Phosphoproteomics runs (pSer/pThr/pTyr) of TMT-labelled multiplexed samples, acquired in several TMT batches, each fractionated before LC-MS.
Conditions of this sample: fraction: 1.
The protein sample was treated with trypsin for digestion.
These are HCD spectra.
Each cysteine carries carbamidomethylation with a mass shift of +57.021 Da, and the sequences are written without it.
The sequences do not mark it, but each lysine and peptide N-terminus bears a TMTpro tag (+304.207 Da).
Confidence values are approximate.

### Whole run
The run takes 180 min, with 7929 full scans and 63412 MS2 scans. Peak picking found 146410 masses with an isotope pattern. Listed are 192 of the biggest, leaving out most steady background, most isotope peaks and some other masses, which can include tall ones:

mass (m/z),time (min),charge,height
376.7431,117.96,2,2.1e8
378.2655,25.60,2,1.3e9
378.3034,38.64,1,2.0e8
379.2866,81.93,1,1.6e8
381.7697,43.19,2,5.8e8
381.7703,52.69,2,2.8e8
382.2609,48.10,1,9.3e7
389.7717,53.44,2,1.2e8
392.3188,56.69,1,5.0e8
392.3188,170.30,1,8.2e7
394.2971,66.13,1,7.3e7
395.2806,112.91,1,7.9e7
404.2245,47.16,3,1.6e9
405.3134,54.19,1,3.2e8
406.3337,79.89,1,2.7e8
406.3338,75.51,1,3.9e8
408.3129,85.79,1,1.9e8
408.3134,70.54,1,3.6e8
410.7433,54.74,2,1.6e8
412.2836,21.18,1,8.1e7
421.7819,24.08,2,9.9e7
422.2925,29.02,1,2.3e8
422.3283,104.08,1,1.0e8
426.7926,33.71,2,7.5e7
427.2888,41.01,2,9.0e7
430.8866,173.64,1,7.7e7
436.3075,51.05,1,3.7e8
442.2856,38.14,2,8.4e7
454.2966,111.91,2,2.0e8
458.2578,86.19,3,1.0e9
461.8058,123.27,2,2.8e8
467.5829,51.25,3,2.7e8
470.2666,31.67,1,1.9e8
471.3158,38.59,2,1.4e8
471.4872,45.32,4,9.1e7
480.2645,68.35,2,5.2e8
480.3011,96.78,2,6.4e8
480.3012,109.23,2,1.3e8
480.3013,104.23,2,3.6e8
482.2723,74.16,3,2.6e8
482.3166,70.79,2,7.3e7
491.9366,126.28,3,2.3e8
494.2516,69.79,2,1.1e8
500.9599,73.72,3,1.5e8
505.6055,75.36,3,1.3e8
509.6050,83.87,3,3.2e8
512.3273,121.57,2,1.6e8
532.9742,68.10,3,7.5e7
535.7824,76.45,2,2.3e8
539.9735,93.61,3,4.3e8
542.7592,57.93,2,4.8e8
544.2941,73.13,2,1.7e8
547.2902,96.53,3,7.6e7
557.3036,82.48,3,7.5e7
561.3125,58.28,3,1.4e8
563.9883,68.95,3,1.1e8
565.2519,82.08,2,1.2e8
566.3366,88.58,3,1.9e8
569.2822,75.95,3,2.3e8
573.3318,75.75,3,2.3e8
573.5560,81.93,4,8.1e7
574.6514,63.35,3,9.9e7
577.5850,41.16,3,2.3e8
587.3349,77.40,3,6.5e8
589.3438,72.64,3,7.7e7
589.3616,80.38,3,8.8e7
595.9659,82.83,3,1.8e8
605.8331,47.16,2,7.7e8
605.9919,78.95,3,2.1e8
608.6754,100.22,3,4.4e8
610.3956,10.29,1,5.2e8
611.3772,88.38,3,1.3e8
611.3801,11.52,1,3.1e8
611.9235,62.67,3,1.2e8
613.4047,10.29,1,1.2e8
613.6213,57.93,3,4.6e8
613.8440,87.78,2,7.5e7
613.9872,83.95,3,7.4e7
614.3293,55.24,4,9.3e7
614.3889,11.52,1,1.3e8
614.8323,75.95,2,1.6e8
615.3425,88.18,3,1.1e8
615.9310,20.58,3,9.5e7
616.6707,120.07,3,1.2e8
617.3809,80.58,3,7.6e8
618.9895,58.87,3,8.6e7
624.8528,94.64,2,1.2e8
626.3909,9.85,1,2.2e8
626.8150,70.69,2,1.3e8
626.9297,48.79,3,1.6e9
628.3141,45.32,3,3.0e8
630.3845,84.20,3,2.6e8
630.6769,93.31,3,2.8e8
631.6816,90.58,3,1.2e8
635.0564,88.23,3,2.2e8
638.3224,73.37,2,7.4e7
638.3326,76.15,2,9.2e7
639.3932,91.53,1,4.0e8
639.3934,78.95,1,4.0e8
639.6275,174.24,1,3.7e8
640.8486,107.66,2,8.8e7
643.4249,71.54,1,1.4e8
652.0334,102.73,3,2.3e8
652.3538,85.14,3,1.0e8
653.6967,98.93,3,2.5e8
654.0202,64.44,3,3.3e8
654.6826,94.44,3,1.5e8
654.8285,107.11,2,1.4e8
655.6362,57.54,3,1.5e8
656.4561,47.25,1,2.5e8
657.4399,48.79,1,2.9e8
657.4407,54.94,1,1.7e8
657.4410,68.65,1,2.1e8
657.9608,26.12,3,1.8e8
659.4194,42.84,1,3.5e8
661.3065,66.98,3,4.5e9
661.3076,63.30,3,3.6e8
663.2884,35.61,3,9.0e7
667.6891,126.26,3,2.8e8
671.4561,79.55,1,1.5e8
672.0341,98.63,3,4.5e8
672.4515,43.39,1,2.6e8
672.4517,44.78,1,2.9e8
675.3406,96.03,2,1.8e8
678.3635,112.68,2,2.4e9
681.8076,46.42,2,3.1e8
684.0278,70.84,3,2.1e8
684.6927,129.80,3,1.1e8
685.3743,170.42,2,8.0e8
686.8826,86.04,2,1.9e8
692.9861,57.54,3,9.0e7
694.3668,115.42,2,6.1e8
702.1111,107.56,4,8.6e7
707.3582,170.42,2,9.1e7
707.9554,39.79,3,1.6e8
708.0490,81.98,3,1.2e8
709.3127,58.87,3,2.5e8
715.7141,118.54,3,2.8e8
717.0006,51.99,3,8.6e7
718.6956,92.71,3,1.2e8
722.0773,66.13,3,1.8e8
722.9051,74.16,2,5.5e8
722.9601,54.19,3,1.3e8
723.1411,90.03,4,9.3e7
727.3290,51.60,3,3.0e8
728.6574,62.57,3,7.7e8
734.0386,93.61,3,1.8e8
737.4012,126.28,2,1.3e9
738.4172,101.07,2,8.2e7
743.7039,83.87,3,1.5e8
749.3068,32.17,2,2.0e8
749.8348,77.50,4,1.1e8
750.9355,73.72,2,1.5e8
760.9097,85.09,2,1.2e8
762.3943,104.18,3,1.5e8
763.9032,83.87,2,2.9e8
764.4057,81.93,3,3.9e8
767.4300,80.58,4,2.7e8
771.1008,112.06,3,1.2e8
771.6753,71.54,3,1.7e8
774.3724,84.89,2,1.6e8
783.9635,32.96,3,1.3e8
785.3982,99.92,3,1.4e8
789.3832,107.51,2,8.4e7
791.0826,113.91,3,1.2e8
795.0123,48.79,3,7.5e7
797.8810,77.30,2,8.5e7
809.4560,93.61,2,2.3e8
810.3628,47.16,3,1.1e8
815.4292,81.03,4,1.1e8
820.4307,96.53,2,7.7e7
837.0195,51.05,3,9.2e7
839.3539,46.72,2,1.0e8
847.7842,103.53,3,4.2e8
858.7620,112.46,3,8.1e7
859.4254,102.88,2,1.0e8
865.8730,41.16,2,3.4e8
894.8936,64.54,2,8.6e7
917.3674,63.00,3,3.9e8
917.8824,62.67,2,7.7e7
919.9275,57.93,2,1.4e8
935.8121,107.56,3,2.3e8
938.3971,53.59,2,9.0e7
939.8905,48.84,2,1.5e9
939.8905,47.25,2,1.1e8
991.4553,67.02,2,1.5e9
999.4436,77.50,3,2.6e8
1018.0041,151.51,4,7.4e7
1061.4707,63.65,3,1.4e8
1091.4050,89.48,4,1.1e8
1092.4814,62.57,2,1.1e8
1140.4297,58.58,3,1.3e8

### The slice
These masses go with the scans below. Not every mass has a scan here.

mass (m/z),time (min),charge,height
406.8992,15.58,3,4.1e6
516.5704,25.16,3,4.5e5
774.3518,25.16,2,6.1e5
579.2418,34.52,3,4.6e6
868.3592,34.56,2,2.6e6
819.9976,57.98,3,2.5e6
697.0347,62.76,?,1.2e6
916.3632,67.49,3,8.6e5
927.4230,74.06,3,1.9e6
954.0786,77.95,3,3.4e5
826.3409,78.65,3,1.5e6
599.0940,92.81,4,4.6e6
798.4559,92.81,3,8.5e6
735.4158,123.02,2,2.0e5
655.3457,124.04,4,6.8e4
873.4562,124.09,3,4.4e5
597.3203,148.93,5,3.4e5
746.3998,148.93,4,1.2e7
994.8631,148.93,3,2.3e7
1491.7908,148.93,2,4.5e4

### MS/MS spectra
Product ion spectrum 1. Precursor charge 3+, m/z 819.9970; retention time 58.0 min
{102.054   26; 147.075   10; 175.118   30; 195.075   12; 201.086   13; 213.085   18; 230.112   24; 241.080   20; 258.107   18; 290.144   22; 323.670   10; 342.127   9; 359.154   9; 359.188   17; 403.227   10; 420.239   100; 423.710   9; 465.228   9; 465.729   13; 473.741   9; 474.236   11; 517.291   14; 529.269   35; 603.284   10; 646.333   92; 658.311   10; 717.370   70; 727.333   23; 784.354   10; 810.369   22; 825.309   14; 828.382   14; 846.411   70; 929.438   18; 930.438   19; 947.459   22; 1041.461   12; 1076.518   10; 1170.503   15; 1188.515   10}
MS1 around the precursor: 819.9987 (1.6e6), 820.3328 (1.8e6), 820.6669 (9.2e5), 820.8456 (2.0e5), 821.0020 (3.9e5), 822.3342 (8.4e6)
Putative peptide: DPEAETQEETTS[+79.9663]EGS[+79.9663]IDR (85%); DPEAETQEET[+79.9663]TSEGS[+79.9663]IDR (5%)
The site of the modification is ambiguous.
Fragment assignments (top candidate): imm E 102.054, y1 175.118, internal EA 201.086, internal TQ 230.112, internal QE 258.107, y2 290.144, internal ETQ 359.154, y3 403.227, b1 420.239, b2 517.291, y5-H3PO4 529.269, b3 646.333, y6-H3PO4 658.311, b4 717.370, y7-H3PO4 825.309, b5 846.411, b6 947.459

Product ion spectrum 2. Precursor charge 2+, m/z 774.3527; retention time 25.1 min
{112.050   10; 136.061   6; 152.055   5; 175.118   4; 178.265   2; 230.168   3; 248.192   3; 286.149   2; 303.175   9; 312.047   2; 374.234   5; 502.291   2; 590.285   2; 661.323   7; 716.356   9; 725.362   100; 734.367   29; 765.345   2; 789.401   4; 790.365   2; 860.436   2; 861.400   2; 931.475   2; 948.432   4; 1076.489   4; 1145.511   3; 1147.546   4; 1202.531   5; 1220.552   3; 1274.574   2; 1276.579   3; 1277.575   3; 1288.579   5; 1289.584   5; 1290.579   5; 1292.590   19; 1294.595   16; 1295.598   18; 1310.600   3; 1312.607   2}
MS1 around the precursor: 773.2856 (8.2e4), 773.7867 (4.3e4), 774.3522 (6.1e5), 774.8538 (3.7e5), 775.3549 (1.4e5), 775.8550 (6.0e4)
Putative peptide: S[+79.9663]QSAEAASEQR (99%)
Fragment assignments: y1 175.118, y2-NH3 286.149, y2 303.175, b2-H3PO4 502.291, y5 590.285, y6 661.323, precursor-H3PO4++ 725.362, precursor-H2O++ 765.345, b5-H3PO4 789.401, y7 790.365, b6-H3PO4 860.436, y8 861.400, b7-H3PO4 931.475, y9 948.432, y10 1076.489, b9-H3PO4 1147.546

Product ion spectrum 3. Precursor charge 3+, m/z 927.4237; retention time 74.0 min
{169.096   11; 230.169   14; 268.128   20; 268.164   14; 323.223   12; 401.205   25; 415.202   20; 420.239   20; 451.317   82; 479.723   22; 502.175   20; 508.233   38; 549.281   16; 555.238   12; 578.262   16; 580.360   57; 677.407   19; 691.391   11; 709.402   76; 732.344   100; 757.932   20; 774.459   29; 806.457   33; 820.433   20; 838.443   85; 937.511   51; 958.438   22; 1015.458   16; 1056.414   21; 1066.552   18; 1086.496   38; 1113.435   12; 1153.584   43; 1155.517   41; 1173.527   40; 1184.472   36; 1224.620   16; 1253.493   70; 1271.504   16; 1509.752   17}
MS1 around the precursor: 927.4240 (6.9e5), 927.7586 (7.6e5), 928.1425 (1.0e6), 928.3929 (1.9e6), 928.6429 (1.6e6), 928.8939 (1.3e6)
Putative peptide: DEGGS[+79.9663]PEGASPSTASEVEEEK (95%)
Fragment assignments: b1 420.239, y1 451.317, b2 549.281, y2 580.360, y3-H2O 691.391, y3 709.402, b5-H3PO4 732.344, y4-H2O 820.433, y4 838.443, y5 937.511, b7-H3PO4 958.438, b8-H3PO4 1015.458, b7 1056.414, y6 1066.552, b9-H3PO4 1086.496, b8 1113.435, y7 1153.584, b10-H3PO4 1173.527, b9 1184.472, y8 1224.620, b10-H2O 1253.493, b10 1271.504, y11 1509.752

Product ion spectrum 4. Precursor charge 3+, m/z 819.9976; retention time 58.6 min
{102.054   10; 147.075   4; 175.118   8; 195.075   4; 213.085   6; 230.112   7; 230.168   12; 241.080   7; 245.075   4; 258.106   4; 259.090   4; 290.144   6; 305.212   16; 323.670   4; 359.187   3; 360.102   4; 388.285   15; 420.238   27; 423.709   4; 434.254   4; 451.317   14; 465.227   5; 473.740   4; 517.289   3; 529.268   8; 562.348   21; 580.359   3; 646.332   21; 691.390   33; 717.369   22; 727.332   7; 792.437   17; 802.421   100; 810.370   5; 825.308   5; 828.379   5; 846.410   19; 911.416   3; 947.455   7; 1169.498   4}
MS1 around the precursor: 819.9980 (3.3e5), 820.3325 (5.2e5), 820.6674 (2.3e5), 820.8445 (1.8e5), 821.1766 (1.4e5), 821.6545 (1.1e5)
The same precursor as scan 1. The peaks in common include scan 1's b1, b2, b3, b4, b5, b6, y1 and y2.
Putative peptide: DPEAETQEETTS[+79.9663]EGS[+79.9663]IDR (85%)
Fragment assignments: imm E 102.054, y1 175.118, y2 290.144, cleaved tag 305.212, b1 420.238, b2 517.289, y5-H3PO4 529.268, b3 646.332, b4 717.369, y7-H3PO4 825.308, b5 846.410, b6 947.455

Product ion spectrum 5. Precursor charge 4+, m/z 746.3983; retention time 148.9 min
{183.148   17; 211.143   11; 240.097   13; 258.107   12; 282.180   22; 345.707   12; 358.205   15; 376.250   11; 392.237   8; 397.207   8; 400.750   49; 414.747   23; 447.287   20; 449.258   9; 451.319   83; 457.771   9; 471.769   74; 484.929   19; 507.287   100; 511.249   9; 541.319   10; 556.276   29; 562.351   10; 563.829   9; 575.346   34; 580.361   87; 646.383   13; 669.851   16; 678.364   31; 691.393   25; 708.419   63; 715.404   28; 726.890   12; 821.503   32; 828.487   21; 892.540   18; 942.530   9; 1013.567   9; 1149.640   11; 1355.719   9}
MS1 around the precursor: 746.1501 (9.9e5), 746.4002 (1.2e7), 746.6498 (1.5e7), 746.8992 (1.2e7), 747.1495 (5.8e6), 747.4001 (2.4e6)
Putative peptide: AAQAS[+79.9663]LNALNDPIAVEQALQEK (99%)
Fragment assignments: internal PI-CO 183.148, internal PI 211.143, internal EQ-H2O 240.097, internal EQ 258.107, internal PIA 282.180, y3-H2O++ 345.707, b1 376.250, internal DPIA 397.207, b2 447.287, y1 451.319, y2-H2O 562.351, b3 575.346, y2 580.361, b4 646.383, y3-NH3 691.393, y3 708.419, b5-H3PO4 715.404, y4 821.503, b6-H3PO4 828.487, y5 892.540, b7-H3PO4 942.530, b8-H3PO4 1013.567, y7 1149.640, b11-H3PO4 1355.719

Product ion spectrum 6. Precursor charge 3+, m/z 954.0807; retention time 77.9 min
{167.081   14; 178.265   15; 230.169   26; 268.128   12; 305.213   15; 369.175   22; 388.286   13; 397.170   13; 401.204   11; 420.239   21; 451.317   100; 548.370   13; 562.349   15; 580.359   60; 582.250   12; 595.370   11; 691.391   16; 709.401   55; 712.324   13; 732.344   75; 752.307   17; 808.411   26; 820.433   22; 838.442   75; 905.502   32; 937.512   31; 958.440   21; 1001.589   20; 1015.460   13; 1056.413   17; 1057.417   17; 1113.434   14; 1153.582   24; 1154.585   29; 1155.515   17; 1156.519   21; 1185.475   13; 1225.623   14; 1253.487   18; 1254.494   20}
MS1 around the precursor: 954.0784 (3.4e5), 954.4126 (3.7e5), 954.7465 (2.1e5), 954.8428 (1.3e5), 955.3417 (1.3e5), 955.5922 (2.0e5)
Against scan 3, this peptide measures about 79.97 Da heavier. Shared peaks include that scan's b7, b8, y1, y2, y3, y4, y5 and y7.
Putative peptide: DEGGS[+79.9663]PEGAS[+79.9663]PSTASEVEEEK (90%); DEGGS[+79.9663]PEGASPS[+79.9663]TASEVEEEK (5%)
The site of the modification is ambiguous.
Fragment assignments (top candidate): cleaved tag 305.213, b1 420.239, y1 451.317, y2-H2O 562.349, y2 580.359, y3-H2O 691.391, y3 709.401, b5-H3PO4 732.344, y18+++ 752.307, y4-H2O 820.433, y4 838.442, y5 937.512, b7-H3PO4 958.440, b8-H3PO4 1015.460, b7 1056.413, b7 M+1 1057.417, b8 1113.434, y7 1153.582, y7 M+1 1154.585, b10-H3PO4 1253.487, b10-H3PO4 M+1 1254.494

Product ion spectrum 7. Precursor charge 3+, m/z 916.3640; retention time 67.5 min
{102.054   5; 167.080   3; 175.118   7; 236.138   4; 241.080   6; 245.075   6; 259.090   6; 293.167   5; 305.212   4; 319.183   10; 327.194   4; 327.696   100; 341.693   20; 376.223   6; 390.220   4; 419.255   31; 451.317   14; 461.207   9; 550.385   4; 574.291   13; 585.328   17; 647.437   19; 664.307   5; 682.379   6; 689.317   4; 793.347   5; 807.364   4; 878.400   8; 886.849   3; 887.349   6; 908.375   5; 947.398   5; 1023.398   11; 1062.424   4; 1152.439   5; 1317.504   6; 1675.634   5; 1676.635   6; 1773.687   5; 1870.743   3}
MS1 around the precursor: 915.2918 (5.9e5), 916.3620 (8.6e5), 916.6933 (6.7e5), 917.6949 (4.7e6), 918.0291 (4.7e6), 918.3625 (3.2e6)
Putative peptide: NPS[+79.9663]PPPPTCGS[+79.9663]EDEEDLGGGDR (85%); NPS[+79.9663]PPPPT[+79.9663]CGSEDEEDLGGGDR (10%)
The site of the modification is ambiguous.
Fragment assignments (top candidate): imm E 102.054, y1 175.118, cleaved tag 305.212, b1 419.255, y5 461.207, y6 574.291, b3-H3PO4 585.328, b4-H3PO4 682.379, y7 689.317, y17-H3PO4++ 886.849, y17-H3PO4++ M+1 887.349, y9 947.398, y10 1062.424, y13-H3PO4 1317.504, y16-H3PO4 1675.634, y16-H3PO4 M+1 1676.635

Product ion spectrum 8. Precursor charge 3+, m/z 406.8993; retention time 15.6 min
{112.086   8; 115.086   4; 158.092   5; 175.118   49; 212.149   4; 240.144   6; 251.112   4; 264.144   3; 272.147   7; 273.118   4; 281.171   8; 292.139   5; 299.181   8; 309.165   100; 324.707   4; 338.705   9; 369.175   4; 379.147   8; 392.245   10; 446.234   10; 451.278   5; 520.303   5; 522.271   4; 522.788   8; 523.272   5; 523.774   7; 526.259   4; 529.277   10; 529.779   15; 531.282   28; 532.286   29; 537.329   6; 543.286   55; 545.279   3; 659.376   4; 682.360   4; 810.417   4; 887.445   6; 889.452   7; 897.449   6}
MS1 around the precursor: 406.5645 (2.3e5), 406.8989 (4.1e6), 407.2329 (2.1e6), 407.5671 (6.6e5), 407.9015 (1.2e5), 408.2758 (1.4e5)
Putative peptide: SQRPGVDR (99%)
Fragment assignments: imm R-NH3 112.086, y1-NH3 158.092, y1 175.118, y5++ 272.147, y2-NH3 273.118, b3++ 338.705, internal PGVD 369.175, b1 392.245, y4 446.234, b2 520.303, b7++ 522.788, y5-NH3 526.259, y5 543.286, b3-NH3 659.376, y6-NH3 682.360, y7-NH3 810.417

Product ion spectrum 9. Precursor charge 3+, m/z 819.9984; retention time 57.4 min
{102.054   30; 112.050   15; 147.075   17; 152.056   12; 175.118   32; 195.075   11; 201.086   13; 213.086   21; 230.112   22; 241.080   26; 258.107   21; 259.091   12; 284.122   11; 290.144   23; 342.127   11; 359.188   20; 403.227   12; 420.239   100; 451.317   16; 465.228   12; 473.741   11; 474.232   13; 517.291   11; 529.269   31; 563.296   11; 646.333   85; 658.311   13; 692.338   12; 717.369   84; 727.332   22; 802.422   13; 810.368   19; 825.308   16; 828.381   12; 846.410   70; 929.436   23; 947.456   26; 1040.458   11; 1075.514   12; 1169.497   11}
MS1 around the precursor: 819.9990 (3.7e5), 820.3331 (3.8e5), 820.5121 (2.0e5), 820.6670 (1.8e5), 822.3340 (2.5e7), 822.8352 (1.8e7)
The same precursor as scan 4. Recurring here: that scan's b1, b2, b3, b4, b5, b6, y1 and y2.
Putative peptide: DPEAETQEETTS[+79.9663]EGS[+79.9663]IDR (90%)
Fragment assignments: imm E 102.054, y1 175.118, internal EA 201.086, internal TQ 230.112, internal EE-H2O 241.080, internal QE 258.107, internal EE 259.091, y2 290.144, y3 403.227, b1 420.239, b2 517.291, y5-H3PO4 529.269, b3 646.333, y6-H3PO4 658.311, b4 717.369, y7-H3PO4 825.308, b5 846.410, b6 947.456, b7 1075.514

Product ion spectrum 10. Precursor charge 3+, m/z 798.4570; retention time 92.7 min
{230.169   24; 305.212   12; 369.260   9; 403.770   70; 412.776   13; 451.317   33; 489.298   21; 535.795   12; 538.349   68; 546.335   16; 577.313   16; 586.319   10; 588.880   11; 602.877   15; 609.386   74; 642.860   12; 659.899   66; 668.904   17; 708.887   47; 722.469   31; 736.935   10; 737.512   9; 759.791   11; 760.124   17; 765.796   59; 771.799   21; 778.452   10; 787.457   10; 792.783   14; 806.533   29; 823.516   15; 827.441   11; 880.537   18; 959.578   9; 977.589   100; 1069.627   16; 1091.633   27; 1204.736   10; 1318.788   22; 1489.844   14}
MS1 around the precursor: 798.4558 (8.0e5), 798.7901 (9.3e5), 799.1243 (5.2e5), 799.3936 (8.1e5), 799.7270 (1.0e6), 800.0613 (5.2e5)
Putative peptide: KS[+79.9663]PSTINPGTLASK (99%)
Fragment assignments: cleaved tag 305.212, b1++ 369.260, b2-H3PO4++ 403.770, y1 451.317, y7++ 489.298, b4-H2O++ 535.795, y2 538.349, b5-H3PO4++ 546.335, b5-H2O++ 586.319, b6-H3PO4++ 602.877, y3 609.386, b6-H2O++ 642.860, b7-H3PO4++ 659.899, b7++ 708.887, y4 722.469, b9-H3PO4++ 736.935, b1 737.512, precursor-H3PO4+++ 765.796, b10-H3PO4++ 787.457, precursor-NH3+++ 792.783, b2-H3PO4 806.533, y5 823.516, b10-H2O++ 827.441, y6 880.537, y7-H2O 959.578, y7 977.589, y8 1091.633, b7-H3PO4 1318.788, y12 1489.844

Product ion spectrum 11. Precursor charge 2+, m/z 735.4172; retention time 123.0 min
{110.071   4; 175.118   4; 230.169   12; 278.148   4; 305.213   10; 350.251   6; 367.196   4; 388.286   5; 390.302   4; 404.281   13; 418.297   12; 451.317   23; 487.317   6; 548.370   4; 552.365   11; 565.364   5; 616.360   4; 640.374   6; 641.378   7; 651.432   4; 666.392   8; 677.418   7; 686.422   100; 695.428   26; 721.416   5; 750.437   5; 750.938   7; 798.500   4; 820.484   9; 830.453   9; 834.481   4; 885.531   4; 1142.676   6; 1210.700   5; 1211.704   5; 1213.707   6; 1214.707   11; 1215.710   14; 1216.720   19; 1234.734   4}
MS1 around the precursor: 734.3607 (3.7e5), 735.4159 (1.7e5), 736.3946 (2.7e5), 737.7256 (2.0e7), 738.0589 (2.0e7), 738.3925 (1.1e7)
Putative peptide: LS[+79.9663]SFVTK (98%)
Fragment assignments: cleaved tag 305.213, a1 390.302, b1 418.297, y1 451.317, b2-H3PO4 487.317, y2 552.365, y3 651.432, precursor-H3PO4++ 686.422, b4-H3PO4 721.416, y4 798.500, b5-H3PO4 820.484, y5 885.531

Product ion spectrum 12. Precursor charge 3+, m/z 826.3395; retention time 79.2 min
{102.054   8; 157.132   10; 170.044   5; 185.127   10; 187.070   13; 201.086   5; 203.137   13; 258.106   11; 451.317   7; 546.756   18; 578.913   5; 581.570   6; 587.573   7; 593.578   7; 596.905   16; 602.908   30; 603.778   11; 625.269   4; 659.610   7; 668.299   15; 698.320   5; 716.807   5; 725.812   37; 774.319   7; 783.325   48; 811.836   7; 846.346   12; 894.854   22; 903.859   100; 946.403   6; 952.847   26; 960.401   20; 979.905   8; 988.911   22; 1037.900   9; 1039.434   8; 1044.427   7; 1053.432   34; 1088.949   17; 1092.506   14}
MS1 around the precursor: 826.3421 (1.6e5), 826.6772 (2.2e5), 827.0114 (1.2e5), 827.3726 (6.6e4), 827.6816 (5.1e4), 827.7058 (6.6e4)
Putative peptide: REEEEDNEDDGS[+79.9663]DLGEALA (98%)
Fragment assignments: imm E 102.054, y2-H2O 185.127, internal GE 187.070, internal EA 201.086, y2 203.137, internal GEA 258.106, b6++ 546.756, b7++ 603.778, b8++ 668.299, b9-H2O++ 716.807, b9++ 725.812, b10-H2O++ 774.319, b10++ 783.325, b11++ 811.836, b12-H3PO4++ 846.346, b13-H3PO4++ 903.859, b13++ 952.847, b14-H3PO4++ 960.401, b15-H3PO4++ 988.911, b15++ 1037.900, b16-H3PO4++ 1053.432, b17-H3PO4++ 1088.949, b6 1092.506

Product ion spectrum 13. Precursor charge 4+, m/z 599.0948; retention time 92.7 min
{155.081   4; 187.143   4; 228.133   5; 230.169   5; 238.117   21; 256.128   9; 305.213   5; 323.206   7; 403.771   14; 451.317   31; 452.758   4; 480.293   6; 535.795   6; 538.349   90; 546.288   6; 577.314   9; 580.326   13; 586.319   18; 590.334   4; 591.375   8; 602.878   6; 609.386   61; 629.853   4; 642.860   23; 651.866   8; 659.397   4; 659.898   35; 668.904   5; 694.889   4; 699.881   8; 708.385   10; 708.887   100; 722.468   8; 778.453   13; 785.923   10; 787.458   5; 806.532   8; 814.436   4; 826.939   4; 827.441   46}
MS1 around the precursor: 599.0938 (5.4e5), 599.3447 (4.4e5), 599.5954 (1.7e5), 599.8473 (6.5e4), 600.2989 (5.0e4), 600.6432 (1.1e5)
Same neutral mass as scan 10, in a different charge state and at about the same time. The peaks in common include scan 10's b7++, y1, y2, y3 and y4.
Putative peptide: KS[+79.9663]PSTINPGTLASK (99%)
Fragment assignments: internal PG 155.081, internal IN 228.133, internal PGT-H2O 238.117, internal PGT 256.128, cleaved tag 305.213, b2-H3PO4++ 403.771, y1 451.317, b2++ 452.758, y7-H2O++ 480.293, b4-H2O++ 535.795, y2 538.349, b5-H2O++ 586.319, y3-H2O 591.375, b6-H3PO4++ 602.878, y3 609.386, b6-H2O++ 642.860, b6++ 651.866, b7-H3PO4++ 659.898, b7-H2O++ 699.881, b7++ 708.887, y4 722.468, b9++ 785.923, b10-H3PO4++ 787.458, b2-H3PO4 806.532, b10-H2O++ 827.441

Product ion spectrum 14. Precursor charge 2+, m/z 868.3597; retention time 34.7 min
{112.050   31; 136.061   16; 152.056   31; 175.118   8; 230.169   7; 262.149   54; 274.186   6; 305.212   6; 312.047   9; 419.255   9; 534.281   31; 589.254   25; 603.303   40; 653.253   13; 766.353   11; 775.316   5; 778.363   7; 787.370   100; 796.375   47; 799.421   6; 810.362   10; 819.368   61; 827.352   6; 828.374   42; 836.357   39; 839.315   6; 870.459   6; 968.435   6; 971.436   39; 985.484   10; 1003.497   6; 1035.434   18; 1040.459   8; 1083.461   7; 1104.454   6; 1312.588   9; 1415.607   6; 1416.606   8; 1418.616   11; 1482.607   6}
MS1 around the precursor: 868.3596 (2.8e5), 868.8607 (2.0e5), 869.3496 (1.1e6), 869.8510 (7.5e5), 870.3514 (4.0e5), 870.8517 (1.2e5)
Putative peptide: NDS[+79.9663]PVADM[+15.9949]EDSR (99%)
Fragment assignments: y1 175.118, y2 262.149, cleaved tag 305.212, b1 419.255, b2 534.281, y5-CH4SO 589.254, b3-H3PO4 603.303, y5 653.253, y7-CH4SO 775.316, b5-H3PO4 799.421, precursor-H3PO4++ 819.368, precursor-CH4SO++ 836.357, y7 839.315, b6-H3PO4 870.459, b6 968.435, y9-CH4SO 971.436, b7-H3PO4 985.484, y9 1035.434, b7 1083.461, y10-H3PO4 1104.454

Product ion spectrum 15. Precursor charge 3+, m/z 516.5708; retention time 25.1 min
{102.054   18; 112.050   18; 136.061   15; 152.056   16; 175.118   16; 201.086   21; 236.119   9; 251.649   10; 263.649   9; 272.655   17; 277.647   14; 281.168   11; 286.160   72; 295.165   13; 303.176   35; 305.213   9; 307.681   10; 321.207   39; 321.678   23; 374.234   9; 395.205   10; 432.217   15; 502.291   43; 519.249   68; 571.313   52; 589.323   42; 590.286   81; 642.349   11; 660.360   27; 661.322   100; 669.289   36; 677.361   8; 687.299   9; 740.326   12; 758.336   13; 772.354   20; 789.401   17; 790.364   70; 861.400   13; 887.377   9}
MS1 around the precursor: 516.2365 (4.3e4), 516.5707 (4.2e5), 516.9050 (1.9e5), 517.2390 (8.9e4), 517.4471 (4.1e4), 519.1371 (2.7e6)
Same neutral mass as scan 2, in a different charge state and at about the same time. Shared peaks include scan 2's y1, y2, y5, y6, y7 and y8.
Putative peptide: S[+79.9663]QSAEAASEQR (99%)
Fragment assignments: imm E 102.054, y1 175.118, internal AE 201.086, y2 303.176, cleaved tag 305.213, y3 432.217, b2-H3PO4 502.291, y4 519.249, b3-H3PO4 589.323, y5 590.286, b4-H3PO4 660.360, y6 661.322, b3-H2O 669.289, b3 687.299, b4-H2O 740.326, b4 758.336, y7-H2O 772.354, b5-H3PO4 789.401, y7 790.364, y8 861.400, b5 887.377

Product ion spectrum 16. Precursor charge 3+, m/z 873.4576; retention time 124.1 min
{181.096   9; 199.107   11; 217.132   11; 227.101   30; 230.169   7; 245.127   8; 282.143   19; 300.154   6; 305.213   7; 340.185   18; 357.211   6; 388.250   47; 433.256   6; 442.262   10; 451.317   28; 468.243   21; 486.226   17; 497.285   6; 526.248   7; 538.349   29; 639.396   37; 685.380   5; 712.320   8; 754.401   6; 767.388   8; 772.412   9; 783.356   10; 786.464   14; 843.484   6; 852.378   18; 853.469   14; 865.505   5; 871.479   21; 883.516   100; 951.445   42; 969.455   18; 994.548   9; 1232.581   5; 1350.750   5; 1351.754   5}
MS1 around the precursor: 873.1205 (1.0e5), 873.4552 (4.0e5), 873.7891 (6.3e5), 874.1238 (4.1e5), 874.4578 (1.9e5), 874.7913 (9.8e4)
Putative peptide: T[+79.9663]PEASVPTTPELQPFTSK (99%)
Fragment assignments: internal PT-H2O 181.096, internal PT 199.107, internal PF-CO 217.132, internal PE 227.101, internal PF 245.127, internal PTT-H2O 282.143, internal PTT 300.154, cleaved tag 305.213, internal PEL 340.185, y5-H2O++ 433.256, y5++ 442.262, y1 451.317, internal PELQ 468.243, b1 486.226, y6-H2O++ 497.285, internal PTTPE 526.248, y2 538.349, y3 639.396, b4-H3PO4 685.380, b3 712.320, b5-H3PO4 772.412, b4 783.356, y4 786.464, b5-H2O 852.378, y5-H2O 865.505, b6-H3PO4 871.479, y5 883.516, b6-H2O 951.445, b6 969.455, y6-NH3 994.548, y9 1350.750, y9 M+1 1351.754

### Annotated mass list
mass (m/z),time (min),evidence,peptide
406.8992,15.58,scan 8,SQRPGVDR
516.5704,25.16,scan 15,S[+79.9663]QSAEAASEQR
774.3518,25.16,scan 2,S[+79.9663]QSAEAASEQR
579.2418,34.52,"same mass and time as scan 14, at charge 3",NDS[+79.9663]PVADM[+15.9949]EDSR
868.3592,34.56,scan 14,NDS[+79.9663]PVADM[+15.9949]EDSR
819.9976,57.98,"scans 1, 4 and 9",DPEAETQEETTS[+79.9663]EGS[+79.9663]IDR
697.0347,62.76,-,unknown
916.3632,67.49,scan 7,NPS[+79.9663]PPPPTCGS[+79.9663]EDEEDLGGGDR (site uncertain)
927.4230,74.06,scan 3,DEGGS[+79.9663]PEGASPSTASEVEEEK
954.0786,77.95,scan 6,DEGGS[+79.9663]PEGAS[+79.9663]PSTASEVEEEK (site uncertain)
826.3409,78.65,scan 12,REEEEDNEDDGS[+79.9663]DLGEALA
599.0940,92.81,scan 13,KS[+79.9663]PSTINPGTLASK
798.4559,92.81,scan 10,KS[+79.9663]PSTINPGTLASK
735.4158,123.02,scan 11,LS[+79.9663]SFVTK
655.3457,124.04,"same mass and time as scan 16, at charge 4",T[+79.9663]PEASVPTTPELQPFTSK
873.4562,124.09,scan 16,T[+79.9663]PEASVPTTPELQPFTSK
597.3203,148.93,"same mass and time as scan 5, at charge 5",AAQAS[+79.9663]LNALNDPIAVEQALQEK
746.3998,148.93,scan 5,AAQAS[+79.9663]LNALNDPIAVEQALQEK
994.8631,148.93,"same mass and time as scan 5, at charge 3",AAQAS[+79.9663]LNALNDPIAVEQALQEK
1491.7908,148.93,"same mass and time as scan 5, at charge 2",AAQAS[+79.9663]LNALNDPIAVEQALQEK